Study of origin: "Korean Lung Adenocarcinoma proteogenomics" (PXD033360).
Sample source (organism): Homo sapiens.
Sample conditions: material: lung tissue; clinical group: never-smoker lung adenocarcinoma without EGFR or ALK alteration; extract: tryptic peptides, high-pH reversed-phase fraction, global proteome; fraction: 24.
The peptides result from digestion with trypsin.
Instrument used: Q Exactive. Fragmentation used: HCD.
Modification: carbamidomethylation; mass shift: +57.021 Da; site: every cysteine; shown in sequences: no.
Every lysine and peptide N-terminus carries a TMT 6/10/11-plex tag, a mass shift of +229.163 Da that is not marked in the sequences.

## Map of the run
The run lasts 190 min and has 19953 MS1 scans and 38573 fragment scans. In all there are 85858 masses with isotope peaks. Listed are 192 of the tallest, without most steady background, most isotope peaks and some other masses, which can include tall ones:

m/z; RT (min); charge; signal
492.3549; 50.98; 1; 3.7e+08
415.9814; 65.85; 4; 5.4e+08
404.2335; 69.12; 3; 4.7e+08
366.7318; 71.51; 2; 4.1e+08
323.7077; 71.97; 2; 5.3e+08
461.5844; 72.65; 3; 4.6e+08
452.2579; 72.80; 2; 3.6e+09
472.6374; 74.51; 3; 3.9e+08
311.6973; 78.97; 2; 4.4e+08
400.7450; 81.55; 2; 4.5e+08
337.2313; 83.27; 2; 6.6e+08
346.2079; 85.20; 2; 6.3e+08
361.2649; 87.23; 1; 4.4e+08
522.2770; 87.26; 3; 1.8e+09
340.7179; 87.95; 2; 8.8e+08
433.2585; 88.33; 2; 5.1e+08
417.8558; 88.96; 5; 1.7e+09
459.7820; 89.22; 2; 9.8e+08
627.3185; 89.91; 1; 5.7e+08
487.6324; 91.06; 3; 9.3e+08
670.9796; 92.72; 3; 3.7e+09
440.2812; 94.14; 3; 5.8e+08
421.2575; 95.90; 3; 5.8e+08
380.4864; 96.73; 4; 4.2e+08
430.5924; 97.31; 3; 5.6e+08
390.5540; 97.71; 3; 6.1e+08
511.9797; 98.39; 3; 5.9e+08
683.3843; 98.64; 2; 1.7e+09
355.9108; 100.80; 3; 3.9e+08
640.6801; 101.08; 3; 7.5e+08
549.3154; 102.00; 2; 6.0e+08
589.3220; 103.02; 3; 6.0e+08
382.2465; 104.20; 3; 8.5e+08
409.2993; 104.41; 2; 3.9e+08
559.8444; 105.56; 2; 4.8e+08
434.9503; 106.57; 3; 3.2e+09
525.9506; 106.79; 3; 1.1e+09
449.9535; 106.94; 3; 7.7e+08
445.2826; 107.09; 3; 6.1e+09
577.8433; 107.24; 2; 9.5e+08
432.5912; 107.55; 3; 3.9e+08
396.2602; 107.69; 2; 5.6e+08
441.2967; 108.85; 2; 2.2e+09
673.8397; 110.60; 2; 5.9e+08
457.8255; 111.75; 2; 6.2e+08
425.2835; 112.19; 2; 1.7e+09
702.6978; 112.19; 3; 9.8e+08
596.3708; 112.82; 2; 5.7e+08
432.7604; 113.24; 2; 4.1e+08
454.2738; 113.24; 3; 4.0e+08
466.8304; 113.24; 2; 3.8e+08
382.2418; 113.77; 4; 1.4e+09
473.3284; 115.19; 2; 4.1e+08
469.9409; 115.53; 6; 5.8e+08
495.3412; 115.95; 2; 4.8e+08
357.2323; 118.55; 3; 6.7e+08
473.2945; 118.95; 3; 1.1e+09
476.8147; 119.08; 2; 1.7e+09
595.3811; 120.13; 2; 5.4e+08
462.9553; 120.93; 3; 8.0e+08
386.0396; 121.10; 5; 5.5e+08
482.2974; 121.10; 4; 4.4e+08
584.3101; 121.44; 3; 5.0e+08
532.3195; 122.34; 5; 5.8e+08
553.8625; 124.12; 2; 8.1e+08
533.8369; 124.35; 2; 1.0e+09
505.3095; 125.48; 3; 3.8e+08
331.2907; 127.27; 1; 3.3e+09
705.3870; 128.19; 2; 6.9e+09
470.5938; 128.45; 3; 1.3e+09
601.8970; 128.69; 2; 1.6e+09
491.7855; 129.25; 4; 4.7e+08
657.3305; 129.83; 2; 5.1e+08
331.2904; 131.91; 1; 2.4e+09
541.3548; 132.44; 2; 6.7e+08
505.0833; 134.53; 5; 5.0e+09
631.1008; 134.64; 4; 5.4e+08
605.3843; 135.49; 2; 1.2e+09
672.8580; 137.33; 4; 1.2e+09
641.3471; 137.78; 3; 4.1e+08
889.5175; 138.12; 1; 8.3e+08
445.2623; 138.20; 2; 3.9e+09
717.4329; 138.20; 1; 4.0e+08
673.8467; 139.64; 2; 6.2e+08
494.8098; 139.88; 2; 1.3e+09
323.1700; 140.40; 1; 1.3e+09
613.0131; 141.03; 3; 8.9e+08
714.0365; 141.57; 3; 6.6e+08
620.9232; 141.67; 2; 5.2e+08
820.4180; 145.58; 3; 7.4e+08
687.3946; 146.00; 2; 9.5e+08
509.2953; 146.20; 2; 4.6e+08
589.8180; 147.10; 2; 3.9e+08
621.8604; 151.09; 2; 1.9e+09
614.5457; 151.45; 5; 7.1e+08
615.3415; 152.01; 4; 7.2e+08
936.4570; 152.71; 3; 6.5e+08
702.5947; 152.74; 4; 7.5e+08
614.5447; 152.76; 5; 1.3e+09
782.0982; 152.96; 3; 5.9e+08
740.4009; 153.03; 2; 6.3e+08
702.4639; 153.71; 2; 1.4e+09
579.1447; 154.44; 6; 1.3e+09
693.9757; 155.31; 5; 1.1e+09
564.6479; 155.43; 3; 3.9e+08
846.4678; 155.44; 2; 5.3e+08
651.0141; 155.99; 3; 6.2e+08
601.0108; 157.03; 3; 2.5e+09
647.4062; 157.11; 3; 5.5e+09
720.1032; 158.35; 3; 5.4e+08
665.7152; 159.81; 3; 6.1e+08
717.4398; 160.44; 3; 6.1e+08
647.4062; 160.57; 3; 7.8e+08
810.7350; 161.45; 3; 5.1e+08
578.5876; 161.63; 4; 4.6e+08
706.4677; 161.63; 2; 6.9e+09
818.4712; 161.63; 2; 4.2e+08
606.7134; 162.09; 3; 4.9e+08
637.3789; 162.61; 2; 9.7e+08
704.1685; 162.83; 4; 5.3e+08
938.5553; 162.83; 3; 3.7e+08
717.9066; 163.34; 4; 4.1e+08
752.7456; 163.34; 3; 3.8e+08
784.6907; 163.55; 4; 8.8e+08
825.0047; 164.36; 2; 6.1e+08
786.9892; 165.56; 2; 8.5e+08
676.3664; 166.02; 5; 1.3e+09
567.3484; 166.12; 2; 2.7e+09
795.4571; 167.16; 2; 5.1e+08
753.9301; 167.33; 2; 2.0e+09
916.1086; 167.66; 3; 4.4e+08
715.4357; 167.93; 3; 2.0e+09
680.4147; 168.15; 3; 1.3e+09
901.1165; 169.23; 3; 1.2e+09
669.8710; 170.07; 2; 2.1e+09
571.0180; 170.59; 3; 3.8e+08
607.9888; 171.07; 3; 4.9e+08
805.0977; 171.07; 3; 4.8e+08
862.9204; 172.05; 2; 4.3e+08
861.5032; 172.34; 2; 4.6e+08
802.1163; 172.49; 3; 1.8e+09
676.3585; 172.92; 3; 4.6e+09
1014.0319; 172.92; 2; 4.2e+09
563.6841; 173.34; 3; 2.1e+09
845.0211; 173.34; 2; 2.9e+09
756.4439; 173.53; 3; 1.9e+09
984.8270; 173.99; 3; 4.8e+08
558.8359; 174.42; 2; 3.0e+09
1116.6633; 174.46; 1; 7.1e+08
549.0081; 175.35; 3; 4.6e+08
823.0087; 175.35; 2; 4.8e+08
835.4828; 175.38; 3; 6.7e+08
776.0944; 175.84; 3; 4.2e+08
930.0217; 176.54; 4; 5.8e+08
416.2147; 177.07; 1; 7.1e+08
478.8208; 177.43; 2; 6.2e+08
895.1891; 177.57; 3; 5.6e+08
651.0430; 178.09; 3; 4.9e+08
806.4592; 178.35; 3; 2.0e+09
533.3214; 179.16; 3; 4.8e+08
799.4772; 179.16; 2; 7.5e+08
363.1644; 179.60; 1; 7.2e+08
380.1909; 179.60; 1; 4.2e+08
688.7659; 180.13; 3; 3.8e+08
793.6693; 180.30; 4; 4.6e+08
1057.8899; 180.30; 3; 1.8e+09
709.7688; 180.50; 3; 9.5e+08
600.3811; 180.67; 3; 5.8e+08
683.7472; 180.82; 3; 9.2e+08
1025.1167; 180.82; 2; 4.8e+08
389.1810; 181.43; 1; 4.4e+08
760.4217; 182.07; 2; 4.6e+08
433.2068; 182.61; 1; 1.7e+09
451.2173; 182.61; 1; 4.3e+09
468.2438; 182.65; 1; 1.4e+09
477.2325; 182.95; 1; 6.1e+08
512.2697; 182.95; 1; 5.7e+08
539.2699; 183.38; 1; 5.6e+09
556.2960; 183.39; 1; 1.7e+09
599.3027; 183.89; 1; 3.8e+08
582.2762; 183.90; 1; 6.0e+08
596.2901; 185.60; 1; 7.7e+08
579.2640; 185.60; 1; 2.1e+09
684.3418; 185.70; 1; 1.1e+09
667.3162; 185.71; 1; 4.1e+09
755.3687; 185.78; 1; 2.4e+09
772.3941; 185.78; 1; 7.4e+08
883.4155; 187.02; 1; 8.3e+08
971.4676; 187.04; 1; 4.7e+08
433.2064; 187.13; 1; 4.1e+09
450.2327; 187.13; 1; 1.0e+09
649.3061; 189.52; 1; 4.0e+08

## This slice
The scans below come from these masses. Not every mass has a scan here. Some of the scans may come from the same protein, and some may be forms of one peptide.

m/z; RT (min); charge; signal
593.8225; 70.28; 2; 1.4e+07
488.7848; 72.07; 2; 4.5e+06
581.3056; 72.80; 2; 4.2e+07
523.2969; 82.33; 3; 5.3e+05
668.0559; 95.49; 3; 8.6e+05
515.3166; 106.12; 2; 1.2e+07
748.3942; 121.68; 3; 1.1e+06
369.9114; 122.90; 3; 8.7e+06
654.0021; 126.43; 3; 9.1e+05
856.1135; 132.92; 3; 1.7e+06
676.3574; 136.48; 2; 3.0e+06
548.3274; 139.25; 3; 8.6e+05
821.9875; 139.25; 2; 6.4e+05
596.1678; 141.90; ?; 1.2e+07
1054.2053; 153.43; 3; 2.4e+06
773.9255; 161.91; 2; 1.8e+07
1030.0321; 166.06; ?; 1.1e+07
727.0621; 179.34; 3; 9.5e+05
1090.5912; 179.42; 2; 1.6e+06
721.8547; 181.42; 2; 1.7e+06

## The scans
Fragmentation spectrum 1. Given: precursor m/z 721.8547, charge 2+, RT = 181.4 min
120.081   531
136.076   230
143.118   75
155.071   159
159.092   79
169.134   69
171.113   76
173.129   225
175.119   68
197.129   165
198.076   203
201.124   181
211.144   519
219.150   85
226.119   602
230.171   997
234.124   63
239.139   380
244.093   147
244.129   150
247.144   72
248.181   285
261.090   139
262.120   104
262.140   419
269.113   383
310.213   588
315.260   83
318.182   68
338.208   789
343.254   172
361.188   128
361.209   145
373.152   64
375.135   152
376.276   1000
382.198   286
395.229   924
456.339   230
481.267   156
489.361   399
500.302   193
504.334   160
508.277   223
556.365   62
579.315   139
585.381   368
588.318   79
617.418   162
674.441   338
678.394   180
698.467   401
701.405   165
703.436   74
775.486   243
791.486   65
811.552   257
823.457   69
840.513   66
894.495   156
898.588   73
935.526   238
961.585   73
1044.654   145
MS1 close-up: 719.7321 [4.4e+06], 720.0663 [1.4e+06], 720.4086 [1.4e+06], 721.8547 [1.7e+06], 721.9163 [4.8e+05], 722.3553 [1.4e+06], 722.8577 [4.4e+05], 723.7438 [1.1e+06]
Ions assigned: no ion series assigned
What it could be: unknown

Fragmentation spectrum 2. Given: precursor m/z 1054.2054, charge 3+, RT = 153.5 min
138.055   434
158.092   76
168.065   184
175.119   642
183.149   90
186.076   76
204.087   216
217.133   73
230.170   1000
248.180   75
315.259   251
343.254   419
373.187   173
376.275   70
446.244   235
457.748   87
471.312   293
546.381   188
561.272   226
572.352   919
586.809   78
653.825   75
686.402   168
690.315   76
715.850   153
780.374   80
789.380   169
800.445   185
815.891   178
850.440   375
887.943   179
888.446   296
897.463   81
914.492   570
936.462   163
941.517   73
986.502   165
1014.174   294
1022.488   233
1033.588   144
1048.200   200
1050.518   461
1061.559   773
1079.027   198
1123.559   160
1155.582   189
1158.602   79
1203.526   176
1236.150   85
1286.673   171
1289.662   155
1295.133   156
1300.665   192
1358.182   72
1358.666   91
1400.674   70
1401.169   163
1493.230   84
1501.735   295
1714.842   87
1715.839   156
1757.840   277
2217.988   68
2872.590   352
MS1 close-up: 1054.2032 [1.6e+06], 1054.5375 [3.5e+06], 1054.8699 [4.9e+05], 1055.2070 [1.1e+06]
Ions assigned:
175.12  y1
850.44  y7
1022.49  y9
653.83  y11^2
887.94  y15^2
1123.56  y19^2
343.25  b1
471.31  b2
572.35  b3
686.40  b4
800.45  b5
914.49  b6
1158.60  b8
1286.67  b9
1155.58  b18^2
1493.23  b24^2
158.09  y1-NH3
1757.84  y15-NH3
1400.67  y24-NH3^2
897.46  b6-NH3
315.26  a1
1048.20  precursor-NH3^3
373.19  int(PFQ)
230.17  whole tag
888.45  y15^2 isotope
1401.17  y24-NH3^2 isotope
What it could be:
1. IQTNNNPFQVPIEEQRGDYDLNAVR at M+1, probability 99%
Source protein: Transcription factor p65 (RELA, Q04206)

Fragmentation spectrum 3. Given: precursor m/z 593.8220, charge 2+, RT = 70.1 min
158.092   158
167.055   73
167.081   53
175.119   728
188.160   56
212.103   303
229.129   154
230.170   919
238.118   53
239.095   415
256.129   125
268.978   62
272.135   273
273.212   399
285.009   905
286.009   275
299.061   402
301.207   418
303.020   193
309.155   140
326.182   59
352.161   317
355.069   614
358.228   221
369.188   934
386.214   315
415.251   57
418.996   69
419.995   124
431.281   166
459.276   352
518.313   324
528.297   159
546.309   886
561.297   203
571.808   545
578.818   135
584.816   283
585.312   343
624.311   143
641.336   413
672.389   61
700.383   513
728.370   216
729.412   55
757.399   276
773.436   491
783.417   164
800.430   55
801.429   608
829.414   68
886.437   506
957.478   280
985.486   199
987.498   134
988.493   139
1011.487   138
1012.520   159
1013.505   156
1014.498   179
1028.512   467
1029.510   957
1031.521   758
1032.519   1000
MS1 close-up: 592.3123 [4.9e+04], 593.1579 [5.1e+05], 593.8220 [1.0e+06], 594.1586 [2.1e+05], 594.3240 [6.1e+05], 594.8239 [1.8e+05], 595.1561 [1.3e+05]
Ions assigned:
175.12  y1
386.21  y3
641.34  y6
728.37  y7
829.41  y8
886.44  y9
301.21  b1
358.23  b2
459.28  b3
546.31  b4
700.38  b6
801.43  b7
1012.52  b9
158.09  y1-NH3
272.14  y2-NH3
369.19  y3-NH3
624.31  y6-NH3
528.30  b4-H2O
783.42  b7-H2O
273.21  a1
431.28  a3
518.31  a4
672.39  a6
773.44  a7
584.82  precursor-H2O^2
585.31  precursor-NH3^2
212.10  int(PN)
238.12  int(PGT-H2O)
256.13  int(PGT)
230.17  whole tag
What it could be:
1. AGTSPGTPNR, probability 99%
Source protein: Prolow-density lipoprotein receptor-related protein 1 (LRP1, Q07954)

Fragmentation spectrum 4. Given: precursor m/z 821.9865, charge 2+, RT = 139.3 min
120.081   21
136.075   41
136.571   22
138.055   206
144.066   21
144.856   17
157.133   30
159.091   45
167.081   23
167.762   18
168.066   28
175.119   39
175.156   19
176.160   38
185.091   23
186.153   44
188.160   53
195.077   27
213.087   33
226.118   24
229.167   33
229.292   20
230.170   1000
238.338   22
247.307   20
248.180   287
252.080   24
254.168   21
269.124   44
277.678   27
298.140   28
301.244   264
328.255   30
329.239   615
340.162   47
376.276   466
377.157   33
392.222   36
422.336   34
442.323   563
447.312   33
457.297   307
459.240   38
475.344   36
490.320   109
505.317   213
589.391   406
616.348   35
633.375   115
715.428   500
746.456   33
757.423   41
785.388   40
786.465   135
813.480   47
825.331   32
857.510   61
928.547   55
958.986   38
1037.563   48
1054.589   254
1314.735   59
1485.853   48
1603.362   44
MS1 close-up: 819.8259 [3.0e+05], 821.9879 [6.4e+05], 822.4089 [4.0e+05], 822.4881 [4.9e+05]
Ions assigned:
376.28  y1
490.32  y2
715.43  y4
786.47  y5
1054.59  y8
1314.74  y10
329.24  b1
442.32  b2
589.39  b3
857.51  b6
928.55  b7
1037.56  y8-NH3
301.24  a1
813.48  precursor-NH3^2
226.12  int(PQ)
269.12  int(PGN)
340.16  int(PQN)
120.08  imm F
230.17  whole tag
What it could be:
1. VLFPGNAPQNK, probability 99%
Source protein: Microtubule-associated protein 1A (MAP1A, P78559)

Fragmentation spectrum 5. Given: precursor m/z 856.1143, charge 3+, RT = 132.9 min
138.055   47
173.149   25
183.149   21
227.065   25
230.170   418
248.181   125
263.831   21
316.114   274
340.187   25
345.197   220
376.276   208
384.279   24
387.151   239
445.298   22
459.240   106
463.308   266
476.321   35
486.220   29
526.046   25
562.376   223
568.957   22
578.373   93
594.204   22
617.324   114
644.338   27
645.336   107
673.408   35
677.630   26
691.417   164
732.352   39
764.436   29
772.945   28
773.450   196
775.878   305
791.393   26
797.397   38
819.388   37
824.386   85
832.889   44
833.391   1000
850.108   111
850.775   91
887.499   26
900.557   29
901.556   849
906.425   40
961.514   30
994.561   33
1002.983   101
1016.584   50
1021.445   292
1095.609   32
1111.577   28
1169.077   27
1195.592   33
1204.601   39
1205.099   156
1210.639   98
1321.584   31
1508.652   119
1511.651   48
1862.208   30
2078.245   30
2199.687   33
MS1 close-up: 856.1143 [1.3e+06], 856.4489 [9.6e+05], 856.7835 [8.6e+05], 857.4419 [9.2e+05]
Ions assigned:
376.28  y1
463.31  y2
562.38  y3
691.42  y4
901.56  y6
1016.58  y7
773.45  y10^2
961.51  y14^2
1111.58  y16^2
345.20  b1
459.24  b2
732.35  b4
819.39  b5
1021.45  b7
775.88  b10^2
833.39  b11^2
1002.98  b14^2
445.30  y2-H2O
673.41  y4-H2O
764.44  y10-H2O^2
824.39  b11-H2O^2
617.32  a3
791.39  a5
850.11  precursor-H2O^3
340.19  int(PIE)
230.17  whole tag
What it could be:
1. DNWSSSDGKDDPIEVSK, probability 99%
Source protein: Nuclear pore complex protein Nup133 (NUP133, Q8WUM0)

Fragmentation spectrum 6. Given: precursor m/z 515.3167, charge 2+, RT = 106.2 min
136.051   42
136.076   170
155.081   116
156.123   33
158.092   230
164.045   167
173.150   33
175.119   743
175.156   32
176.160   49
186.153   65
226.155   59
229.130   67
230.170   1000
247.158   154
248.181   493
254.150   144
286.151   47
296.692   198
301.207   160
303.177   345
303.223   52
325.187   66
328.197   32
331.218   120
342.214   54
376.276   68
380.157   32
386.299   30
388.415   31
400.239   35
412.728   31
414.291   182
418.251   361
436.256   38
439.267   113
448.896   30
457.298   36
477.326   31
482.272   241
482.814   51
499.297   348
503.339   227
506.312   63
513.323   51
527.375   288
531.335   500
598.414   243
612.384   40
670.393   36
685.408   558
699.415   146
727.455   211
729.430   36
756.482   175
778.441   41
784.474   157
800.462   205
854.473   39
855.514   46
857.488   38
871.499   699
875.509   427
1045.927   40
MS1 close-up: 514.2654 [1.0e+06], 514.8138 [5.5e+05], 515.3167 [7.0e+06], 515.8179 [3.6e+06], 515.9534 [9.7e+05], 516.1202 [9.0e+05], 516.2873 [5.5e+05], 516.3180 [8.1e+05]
Ions assigned:
175.12  y1
303.18  y2
729.43  y6
301.21  b1
414.29  b2
527.38  b3
598.41  b4
727.46  b5
855.51  b6
158.09  y1-NH3
286.15  y2-NH3
386.30  a2
506.31  precursor-H2O^2
230.17  whole tag
What it could be:
1. ALLAEQR, probability 95%
Source protein: Microtubule-associated protein 1A (MAP1A, P78559)

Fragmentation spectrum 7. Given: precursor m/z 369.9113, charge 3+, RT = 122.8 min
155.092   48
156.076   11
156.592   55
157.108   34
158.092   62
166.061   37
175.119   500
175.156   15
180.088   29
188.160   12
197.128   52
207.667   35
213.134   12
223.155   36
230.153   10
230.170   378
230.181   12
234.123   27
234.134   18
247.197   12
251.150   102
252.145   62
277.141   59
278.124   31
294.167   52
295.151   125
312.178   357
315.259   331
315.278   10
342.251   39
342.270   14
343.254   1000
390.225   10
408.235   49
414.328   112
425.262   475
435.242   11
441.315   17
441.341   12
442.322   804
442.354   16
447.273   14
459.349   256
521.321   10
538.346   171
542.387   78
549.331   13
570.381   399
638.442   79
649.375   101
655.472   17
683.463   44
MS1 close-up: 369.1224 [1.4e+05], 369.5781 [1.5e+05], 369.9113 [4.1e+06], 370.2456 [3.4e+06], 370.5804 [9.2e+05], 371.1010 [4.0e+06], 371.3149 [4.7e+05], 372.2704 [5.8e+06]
Ions assigned:
175.12  y1
312.18  y2
156.59  y2^2
425.26  y3
213.13  y3^2
538.35  y4
343.25  b1
442.32  b2
570.38  b3
683.46  b4
157.11  y1-H2O
158.09  y1-NH3
294.17  y2-H2O
295.15  y2-NH3
408.24  y3-NH3
521.32  y4-NH3
649.38  y5-NH3
315.26  a1
414.33  a2
542.39  a3
655.47  a4
223.16  int(LH-CO)
251.15  int(LH)
230.17  whole tag
What it could be:
1. LVQILHR, probability 99%
Source protein: Rap1 GTPase-GDP dissociation stimulator 1 (RAP1GDS1, P52306)

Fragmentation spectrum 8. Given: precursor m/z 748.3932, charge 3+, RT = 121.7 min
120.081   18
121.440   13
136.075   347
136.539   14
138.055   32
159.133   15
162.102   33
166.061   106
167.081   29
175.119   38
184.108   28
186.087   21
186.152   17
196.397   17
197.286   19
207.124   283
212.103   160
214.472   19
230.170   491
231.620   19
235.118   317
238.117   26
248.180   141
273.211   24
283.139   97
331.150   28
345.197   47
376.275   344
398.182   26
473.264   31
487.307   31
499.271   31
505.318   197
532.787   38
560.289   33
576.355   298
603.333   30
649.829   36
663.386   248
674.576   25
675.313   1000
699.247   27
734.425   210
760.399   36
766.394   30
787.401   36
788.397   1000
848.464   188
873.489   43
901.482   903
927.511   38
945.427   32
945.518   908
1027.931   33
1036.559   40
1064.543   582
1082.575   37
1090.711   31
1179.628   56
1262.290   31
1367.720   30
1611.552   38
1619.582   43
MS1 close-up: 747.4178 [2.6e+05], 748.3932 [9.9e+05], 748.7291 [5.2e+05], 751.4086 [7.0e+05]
Ions assigned:
376.28  y1
505.32  y2
576.36  y3
663.39  y4
734.43  y5
848.46  y6
945.52  y7
473.26  y7^2
1082.58  y8
1179.63  y9
345.20  b1
560.29  b3
675.31  b4
788.40  b5
901.48  b6
1064.54  b7
649.83  b9^2
487.31  y2-H2O
927.51  y7-H2O
532.79  y8-H2O^2
760.40  a5
873.49  a6
184.11  int(PN-CO)
186.09  int(NA)
207.12  int(PH-CO)
212.10  int(PN)
235.12  int(PH)
283.14  int(PNA)
398.18  int(YPH)
136.08  imm Y
230.17  whole tag
What it could be:
1. DNTDLIYPHPNASAEK, probability 99%
Source protein: TBC1 domain family member 2B (TBC1D2B, Q9UPU7)

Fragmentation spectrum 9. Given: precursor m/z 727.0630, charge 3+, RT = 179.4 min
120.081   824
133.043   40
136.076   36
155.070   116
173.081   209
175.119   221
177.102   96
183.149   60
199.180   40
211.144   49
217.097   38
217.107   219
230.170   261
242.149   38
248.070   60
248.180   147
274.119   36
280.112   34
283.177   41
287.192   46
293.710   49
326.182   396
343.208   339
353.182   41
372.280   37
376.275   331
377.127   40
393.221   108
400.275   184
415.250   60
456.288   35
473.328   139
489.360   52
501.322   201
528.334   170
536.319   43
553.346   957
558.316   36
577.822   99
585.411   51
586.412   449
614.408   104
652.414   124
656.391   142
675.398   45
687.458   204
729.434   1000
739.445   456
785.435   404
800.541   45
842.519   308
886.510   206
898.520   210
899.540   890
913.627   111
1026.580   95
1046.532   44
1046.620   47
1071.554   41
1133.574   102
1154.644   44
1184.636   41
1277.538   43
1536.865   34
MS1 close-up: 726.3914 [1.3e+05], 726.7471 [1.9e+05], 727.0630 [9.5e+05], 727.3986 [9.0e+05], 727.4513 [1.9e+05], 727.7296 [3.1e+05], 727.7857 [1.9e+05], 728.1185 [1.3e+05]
Ions assigned:
175.12  y1
343.21  y3
456.29  y4
553.35  y5
652.41  y6
739.45  y7
886.51  y8
1133.57  y10
287.19  b1
400.28  b2
501.32  b3
614.41  b4
729.43  b5
842.52  b6
899.54  b7
326.18  y3-NH3
536.32  y5-NH3
372.28  a2
473.33  a3
586.41  a4
183.15  int(PL-CO)
211.14  int(PL)
248.07  int(SC)
120.08  imm F
133.04  imm C(cam)
230.17  whole tag
What it could be:
1. GITLDLGFSCFSVPLPAR, probability 99%
Source protein: Selenocysteine-specific elongation factor (EEFSEC, P57772)

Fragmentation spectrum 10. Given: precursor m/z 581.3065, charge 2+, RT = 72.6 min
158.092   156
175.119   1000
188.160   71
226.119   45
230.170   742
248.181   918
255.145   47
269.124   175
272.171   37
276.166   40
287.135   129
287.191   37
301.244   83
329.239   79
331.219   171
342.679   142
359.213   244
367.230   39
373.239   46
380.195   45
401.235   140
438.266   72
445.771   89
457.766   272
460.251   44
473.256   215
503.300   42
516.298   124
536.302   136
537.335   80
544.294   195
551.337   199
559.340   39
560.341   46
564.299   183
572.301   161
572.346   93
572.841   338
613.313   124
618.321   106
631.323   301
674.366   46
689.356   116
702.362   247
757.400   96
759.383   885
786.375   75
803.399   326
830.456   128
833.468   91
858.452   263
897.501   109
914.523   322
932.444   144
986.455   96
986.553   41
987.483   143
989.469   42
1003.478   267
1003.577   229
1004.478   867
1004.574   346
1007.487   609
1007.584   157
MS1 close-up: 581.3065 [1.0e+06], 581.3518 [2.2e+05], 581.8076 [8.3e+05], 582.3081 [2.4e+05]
Ions assigned:
175.12  y1
460.25  y4
618.32  y6
689.36  y7
803.40  y8
359.21  b1
473.26  b2
544.29  b3
631.32  b4
702.36  b5
759.38  b6
858.45  b7
158.09  y1-NH3
287.14  y2-NH3
786.38  y8-NH3
613.31  b4-H2O
331.22  a1
516.30  a3
674.37  a5
830.46  a7
572.30  precursor-H2O^2
230.17  whole tag
What it could be:
1. ENASAGVER, probability 99%
Source protein: Ras-related protein Rab-13 (RAB13, P51153)

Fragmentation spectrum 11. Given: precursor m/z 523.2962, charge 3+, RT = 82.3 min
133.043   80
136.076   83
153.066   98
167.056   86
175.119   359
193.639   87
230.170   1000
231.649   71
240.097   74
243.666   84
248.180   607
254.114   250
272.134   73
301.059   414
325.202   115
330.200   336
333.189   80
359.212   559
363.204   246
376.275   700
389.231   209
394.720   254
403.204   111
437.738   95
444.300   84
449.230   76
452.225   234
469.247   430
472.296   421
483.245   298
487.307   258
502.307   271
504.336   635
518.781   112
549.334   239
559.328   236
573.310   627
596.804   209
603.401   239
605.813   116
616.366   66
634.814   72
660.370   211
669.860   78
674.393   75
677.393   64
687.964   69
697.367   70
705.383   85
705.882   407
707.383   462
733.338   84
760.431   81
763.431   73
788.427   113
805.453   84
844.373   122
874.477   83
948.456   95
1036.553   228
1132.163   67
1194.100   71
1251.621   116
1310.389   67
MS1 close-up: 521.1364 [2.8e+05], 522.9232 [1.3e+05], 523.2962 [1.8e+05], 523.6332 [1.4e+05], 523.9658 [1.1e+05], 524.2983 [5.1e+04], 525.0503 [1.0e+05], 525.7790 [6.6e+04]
Ions assigned:
376.28  y1
504.34  y2
603.40  y3
763.43  y4
193.64  b1^2
549.33  b2
677.39  b3
805.45  b4
483.25  b5^2
596.80  b7^2
487.31  y2-NH3
437.74  y5-NH3^2
660.37  b3-NH3
788.43  b4-NH3
394.72  b4-NH3^2
948.46  b5-NH3
133.04  imm C(cam)
136.08  imm Y
230.17  whole tag
What it could be:
1. RYQQCVQK, probability 99%
Source protein: TP53-regulated inhibitor of apoptosis 1 (TRIAP1, O43715)

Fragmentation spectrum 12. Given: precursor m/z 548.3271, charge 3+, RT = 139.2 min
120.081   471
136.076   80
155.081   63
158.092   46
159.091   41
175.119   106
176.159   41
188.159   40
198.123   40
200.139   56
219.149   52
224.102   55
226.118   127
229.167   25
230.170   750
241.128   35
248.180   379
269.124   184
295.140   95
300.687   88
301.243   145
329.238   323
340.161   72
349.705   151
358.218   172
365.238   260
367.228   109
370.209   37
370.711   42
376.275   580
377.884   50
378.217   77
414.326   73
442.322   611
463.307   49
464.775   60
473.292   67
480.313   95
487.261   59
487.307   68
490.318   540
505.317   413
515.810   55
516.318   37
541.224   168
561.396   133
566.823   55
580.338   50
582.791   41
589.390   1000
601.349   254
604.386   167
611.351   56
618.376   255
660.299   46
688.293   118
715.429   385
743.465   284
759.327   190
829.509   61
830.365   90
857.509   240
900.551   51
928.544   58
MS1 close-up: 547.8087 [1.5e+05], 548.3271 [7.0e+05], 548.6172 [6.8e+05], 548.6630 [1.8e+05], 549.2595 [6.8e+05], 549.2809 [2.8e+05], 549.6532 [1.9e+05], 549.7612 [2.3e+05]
The same neutral mass as scan 4, in a different charge state and at about the same time. Recurring here: that scan's b1, b2, b3, b6, b7, y1, y2 and y4.
Ions assigned:
376.28  y1
490.32  y2
618.38  y3
715.43  y4
358.22  y4^2
329.24  b1
442.32  b2
589.39  b3
743.47  b5
857.51  b6
928.54  b7
473.29  y2-NH3
601.35  y3-NH3
349.71  y4-NH3^2
301.24  a1
414.33  a2
561.40  a3
829.51  a6
900.55  a7
155.08  int(PG)
198.12  int(PQ-CO)
226.12  int(PQ)
269.12  int(PGN)
340.16  int(PQN)
120.08  imm F
230.17  whole tag
What it could be:
1. VLFPGNAPQNK, probability 99%
Source protein: Microtubule-associated protein 1A (MAP1A, P78559)

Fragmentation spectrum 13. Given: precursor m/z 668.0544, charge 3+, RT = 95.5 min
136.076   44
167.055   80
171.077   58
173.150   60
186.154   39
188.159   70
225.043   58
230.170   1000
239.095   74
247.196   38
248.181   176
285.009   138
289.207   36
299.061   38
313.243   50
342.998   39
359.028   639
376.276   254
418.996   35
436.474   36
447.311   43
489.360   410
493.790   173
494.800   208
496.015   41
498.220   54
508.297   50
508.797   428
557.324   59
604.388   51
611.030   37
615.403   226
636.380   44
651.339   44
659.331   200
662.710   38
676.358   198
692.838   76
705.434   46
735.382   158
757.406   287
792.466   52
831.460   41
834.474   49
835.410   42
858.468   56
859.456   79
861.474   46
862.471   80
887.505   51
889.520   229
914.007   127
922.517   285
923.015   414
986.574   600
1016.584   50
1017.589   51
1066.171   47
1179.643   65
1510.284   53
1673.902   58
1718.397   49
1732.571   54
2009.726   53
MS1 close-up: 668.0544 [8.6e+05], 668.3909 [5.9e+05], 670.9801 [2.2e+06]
Ions assigned:
376.28  y1
489.36  y2
604.39  y3
705.43  y4
792.47  y5
889.52  y6
986.57  y7
493.79  y7^2
659.33  b5
1016.58  b6
508.80  b6^2
557.32  b7^2
757.41  b11^2
834.47  y12-H2O^2
289.21  a1
498.22  int(PPSTD)
230.17  whole tag
1017.59  b6 isotope
What it could be:
1. SGNGNKPPSTDLK, probability 99%
Source protein: Ras-related protein Rab-13 (RAB13, P51153)

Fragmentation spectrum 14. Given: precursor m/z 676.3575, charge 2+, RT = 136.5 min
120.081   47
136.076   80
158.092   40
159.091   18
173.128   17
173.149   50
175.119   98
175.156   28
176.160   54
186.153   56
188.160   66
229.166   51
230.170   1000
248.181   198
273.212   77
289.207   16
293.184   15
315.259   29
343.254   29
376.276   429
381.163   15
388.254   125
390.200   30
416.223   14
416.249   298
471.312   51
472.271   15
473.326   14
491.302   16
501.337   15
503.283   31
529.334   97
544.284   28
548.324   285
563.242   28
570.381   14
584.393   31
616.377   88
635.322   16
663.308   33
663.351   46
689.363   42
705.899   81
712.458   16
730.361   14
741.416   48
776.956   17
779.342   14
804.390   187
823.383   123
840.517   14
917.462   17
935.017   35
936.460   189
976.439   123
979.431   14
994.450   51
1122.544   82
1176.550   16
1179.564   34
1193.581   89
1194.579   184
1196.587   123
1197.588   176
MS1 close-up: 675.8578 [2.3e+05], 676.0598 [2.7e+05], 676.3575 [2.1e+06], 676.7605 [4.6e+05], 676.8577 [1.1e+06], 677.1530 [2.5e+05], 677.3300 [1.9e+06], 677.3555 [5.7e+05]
Ions assigned:
376.28  y1
491.30  y2
548.32  y3
663.35  y4
823.38  y5
936.46  y6
416.25  b1
529.33  b2
689.36  b3
804.39  b4
976.44  b6
388.25  a1
501.34  a2
159.09  imm W
230.17  whole tag
What it could be:
1. WLCDGDK, probability 99%
Source protein: Prolow-density lipoprotein receptor-related protein 1 (LRP1, Q07954)

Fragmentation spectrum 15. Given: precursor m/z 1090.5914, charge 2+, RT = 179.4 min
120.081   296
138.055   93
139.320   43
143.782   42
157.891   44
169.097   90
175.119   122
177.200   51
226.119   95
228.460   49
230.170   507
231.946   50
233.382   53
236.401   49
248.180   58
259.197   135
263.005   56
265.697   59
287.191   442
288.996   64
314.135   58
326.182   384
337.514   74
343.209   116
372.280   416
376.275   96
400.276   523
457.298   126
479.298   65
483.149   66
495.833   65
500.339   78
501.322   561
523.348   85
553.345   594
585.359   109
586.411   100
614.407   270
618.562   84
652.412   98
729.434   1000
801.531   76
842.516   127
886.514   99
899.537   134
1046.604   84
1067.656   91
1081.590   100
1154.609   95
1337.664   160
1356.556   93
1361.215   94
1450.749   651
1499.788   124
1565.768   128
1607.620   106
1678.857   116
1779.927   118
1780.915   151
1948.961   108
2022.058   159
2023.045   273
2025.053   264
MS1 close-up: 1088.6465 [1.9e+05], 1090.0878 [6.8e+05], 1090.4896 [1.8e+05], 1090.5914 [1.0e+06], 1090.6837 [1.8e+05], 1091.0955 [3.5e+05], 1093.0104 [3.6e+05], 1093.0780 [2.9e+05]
Ions assigned:
175.12  y1
343.21  y3
553.35  y5
652.41  y6
886.51  y8
1337.66  y12
1450.75  y13
1565.77  y14
1678.86  y15
287.19  b1
400.28  b2
501.32  b3
614.41  b4
729.43  b5
842.52  b6
899.54  b7
1046.60  b8
326.18  y3-NH3
259.20  a1
372.28  a2
586.41  a4
169.10  int(PA)
120.08  imm F
230.17  whole tag
What it could be:
1. GITLDLGFSCFSVPLPAR at M+1, probability 99%
Source protein: Selenocysteine-specific elongation factor (EEFSEC, P57772)

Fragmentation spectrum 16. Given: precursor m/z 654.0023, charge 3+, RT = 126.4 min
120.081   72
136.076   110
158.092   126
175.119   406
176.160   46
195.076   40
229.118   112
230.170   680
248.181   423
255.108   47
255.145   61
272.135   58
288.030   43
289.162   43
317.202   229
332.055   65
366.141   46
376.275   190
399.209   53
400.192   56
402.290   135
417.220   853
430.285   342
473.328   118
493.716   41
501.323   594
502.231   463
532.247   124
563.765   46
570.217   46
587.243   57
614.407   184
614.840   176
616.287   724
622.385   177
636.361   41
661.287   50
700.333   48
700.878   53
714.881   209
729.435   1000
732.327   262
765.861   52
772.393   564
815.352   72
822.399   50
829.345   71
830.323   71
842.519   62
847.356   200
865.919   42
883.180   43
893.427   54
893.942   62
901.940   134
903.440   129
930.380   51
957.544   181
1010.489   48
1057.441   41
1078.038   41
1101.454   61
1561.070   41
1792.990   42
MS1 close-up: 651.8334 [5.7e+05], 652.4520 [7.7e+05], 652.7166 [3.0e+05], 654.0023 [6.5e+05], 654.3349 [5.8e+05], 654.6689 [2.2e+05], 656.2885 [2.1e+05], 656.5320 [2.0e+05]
Ions assigned:
175.12  y1
289.16  y2
417.22  y3
532.25  y4
661.29  y5
732.33  y6
847.36  y7
502.23  y8^2
616.29  y10^2
765.86  y13^2
822.40  y14^2
317.20  b1
430.29  b2
501.32  b3
614.41  b4
729.44  b5
842.52  b6
957.54  b7
614.84  b9^2
714.88  b11^2
772.39  b12^2
158.09  y1-NH3
272.14  y2-NH3
399.21  y3-H2O
400.19  y3-NH3
829.35  y7-H2O
830.32  y7-NH3
493.72  y8-NH3^2
1101.45  y9-NH3
402.29  a2
473.33  a3
229.12  int(LD)
230.17  whole tag
What it could be:
1. SLALDIDRDAEDQNR, probability 99%
Source protein: BET1-like protein (BET1L, Q9NYM9)

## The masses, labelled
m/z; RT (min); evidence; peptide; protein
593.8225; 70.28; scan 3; AGTSPGTPNR; LRP1
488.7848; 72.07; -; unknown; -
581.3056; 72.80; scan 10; ENASAGVER; RAB13
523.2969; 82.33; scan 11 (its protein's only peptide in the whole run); RYQQCVQK; TRIAP1 (rests on one peptide)
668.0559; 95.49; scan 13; SGNGNKPPSTDLK; RAB13
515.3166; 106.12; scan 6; ALLAEQR; MAP1A
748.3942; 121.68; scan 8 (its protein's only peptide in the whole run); DNTDLIYPHPNASAEK; TBC1D2B (rests on one peptide)
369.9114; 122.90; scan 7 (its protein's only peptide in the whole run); LVQILHR; RAP1GDS1 (rests on one peptide)
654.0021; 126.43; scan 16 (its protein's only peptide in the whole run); SLALDIDRDAEDQNR; BET1L (rests on one peptide)
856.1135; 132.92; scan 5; DNWSSSDGKDDPIEVSK; NUP133
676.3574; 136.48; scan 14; WLCDGDK; LRP1
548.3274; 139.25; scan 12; VLFPGNAPQNK; MAP1A
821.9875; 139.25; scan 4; VLFPGNAPQNK; MAP1A
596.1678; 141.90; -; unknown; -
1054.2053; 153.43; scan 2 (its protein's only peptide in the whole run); IQTNNNPFQVPIEEQRGDYDLNAVR at M+1; RELA (rests on one peptide)
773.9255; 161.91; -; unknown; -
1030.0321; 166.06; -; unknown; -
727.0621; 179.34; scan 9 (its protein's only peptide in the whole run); GITLDLGFSCFSVPLPAR; EEFSEC (rests on one peptide)
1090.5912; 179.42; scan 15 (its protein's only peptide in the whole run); GITLDLGFSCFSVPLPAR at M+1; EEFSEC (rests on one peptide)
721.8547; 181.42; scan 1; unknown; -

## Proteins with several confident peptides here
- Scans 3 and 14: 2 peptides of Prolow-density lipoprotein receptor-related protein 1 (LRP1, Q07954). These scans cover residues 2245-2254 and 2792-2798 of its 4544 residues.
- Scans 4, 6 and 12: 2 peptides of Microtubule-associated protein 1A (MAP1A, P78559). These scans cover residues 265-275 and 544-550 of its 2803 residues.
- Scans 10 and 13: 2 peptides of Ras-related protein Rab-13 (RAB13, P51153). These scans cover residues 108-116 and 178-190 of its 203 residues.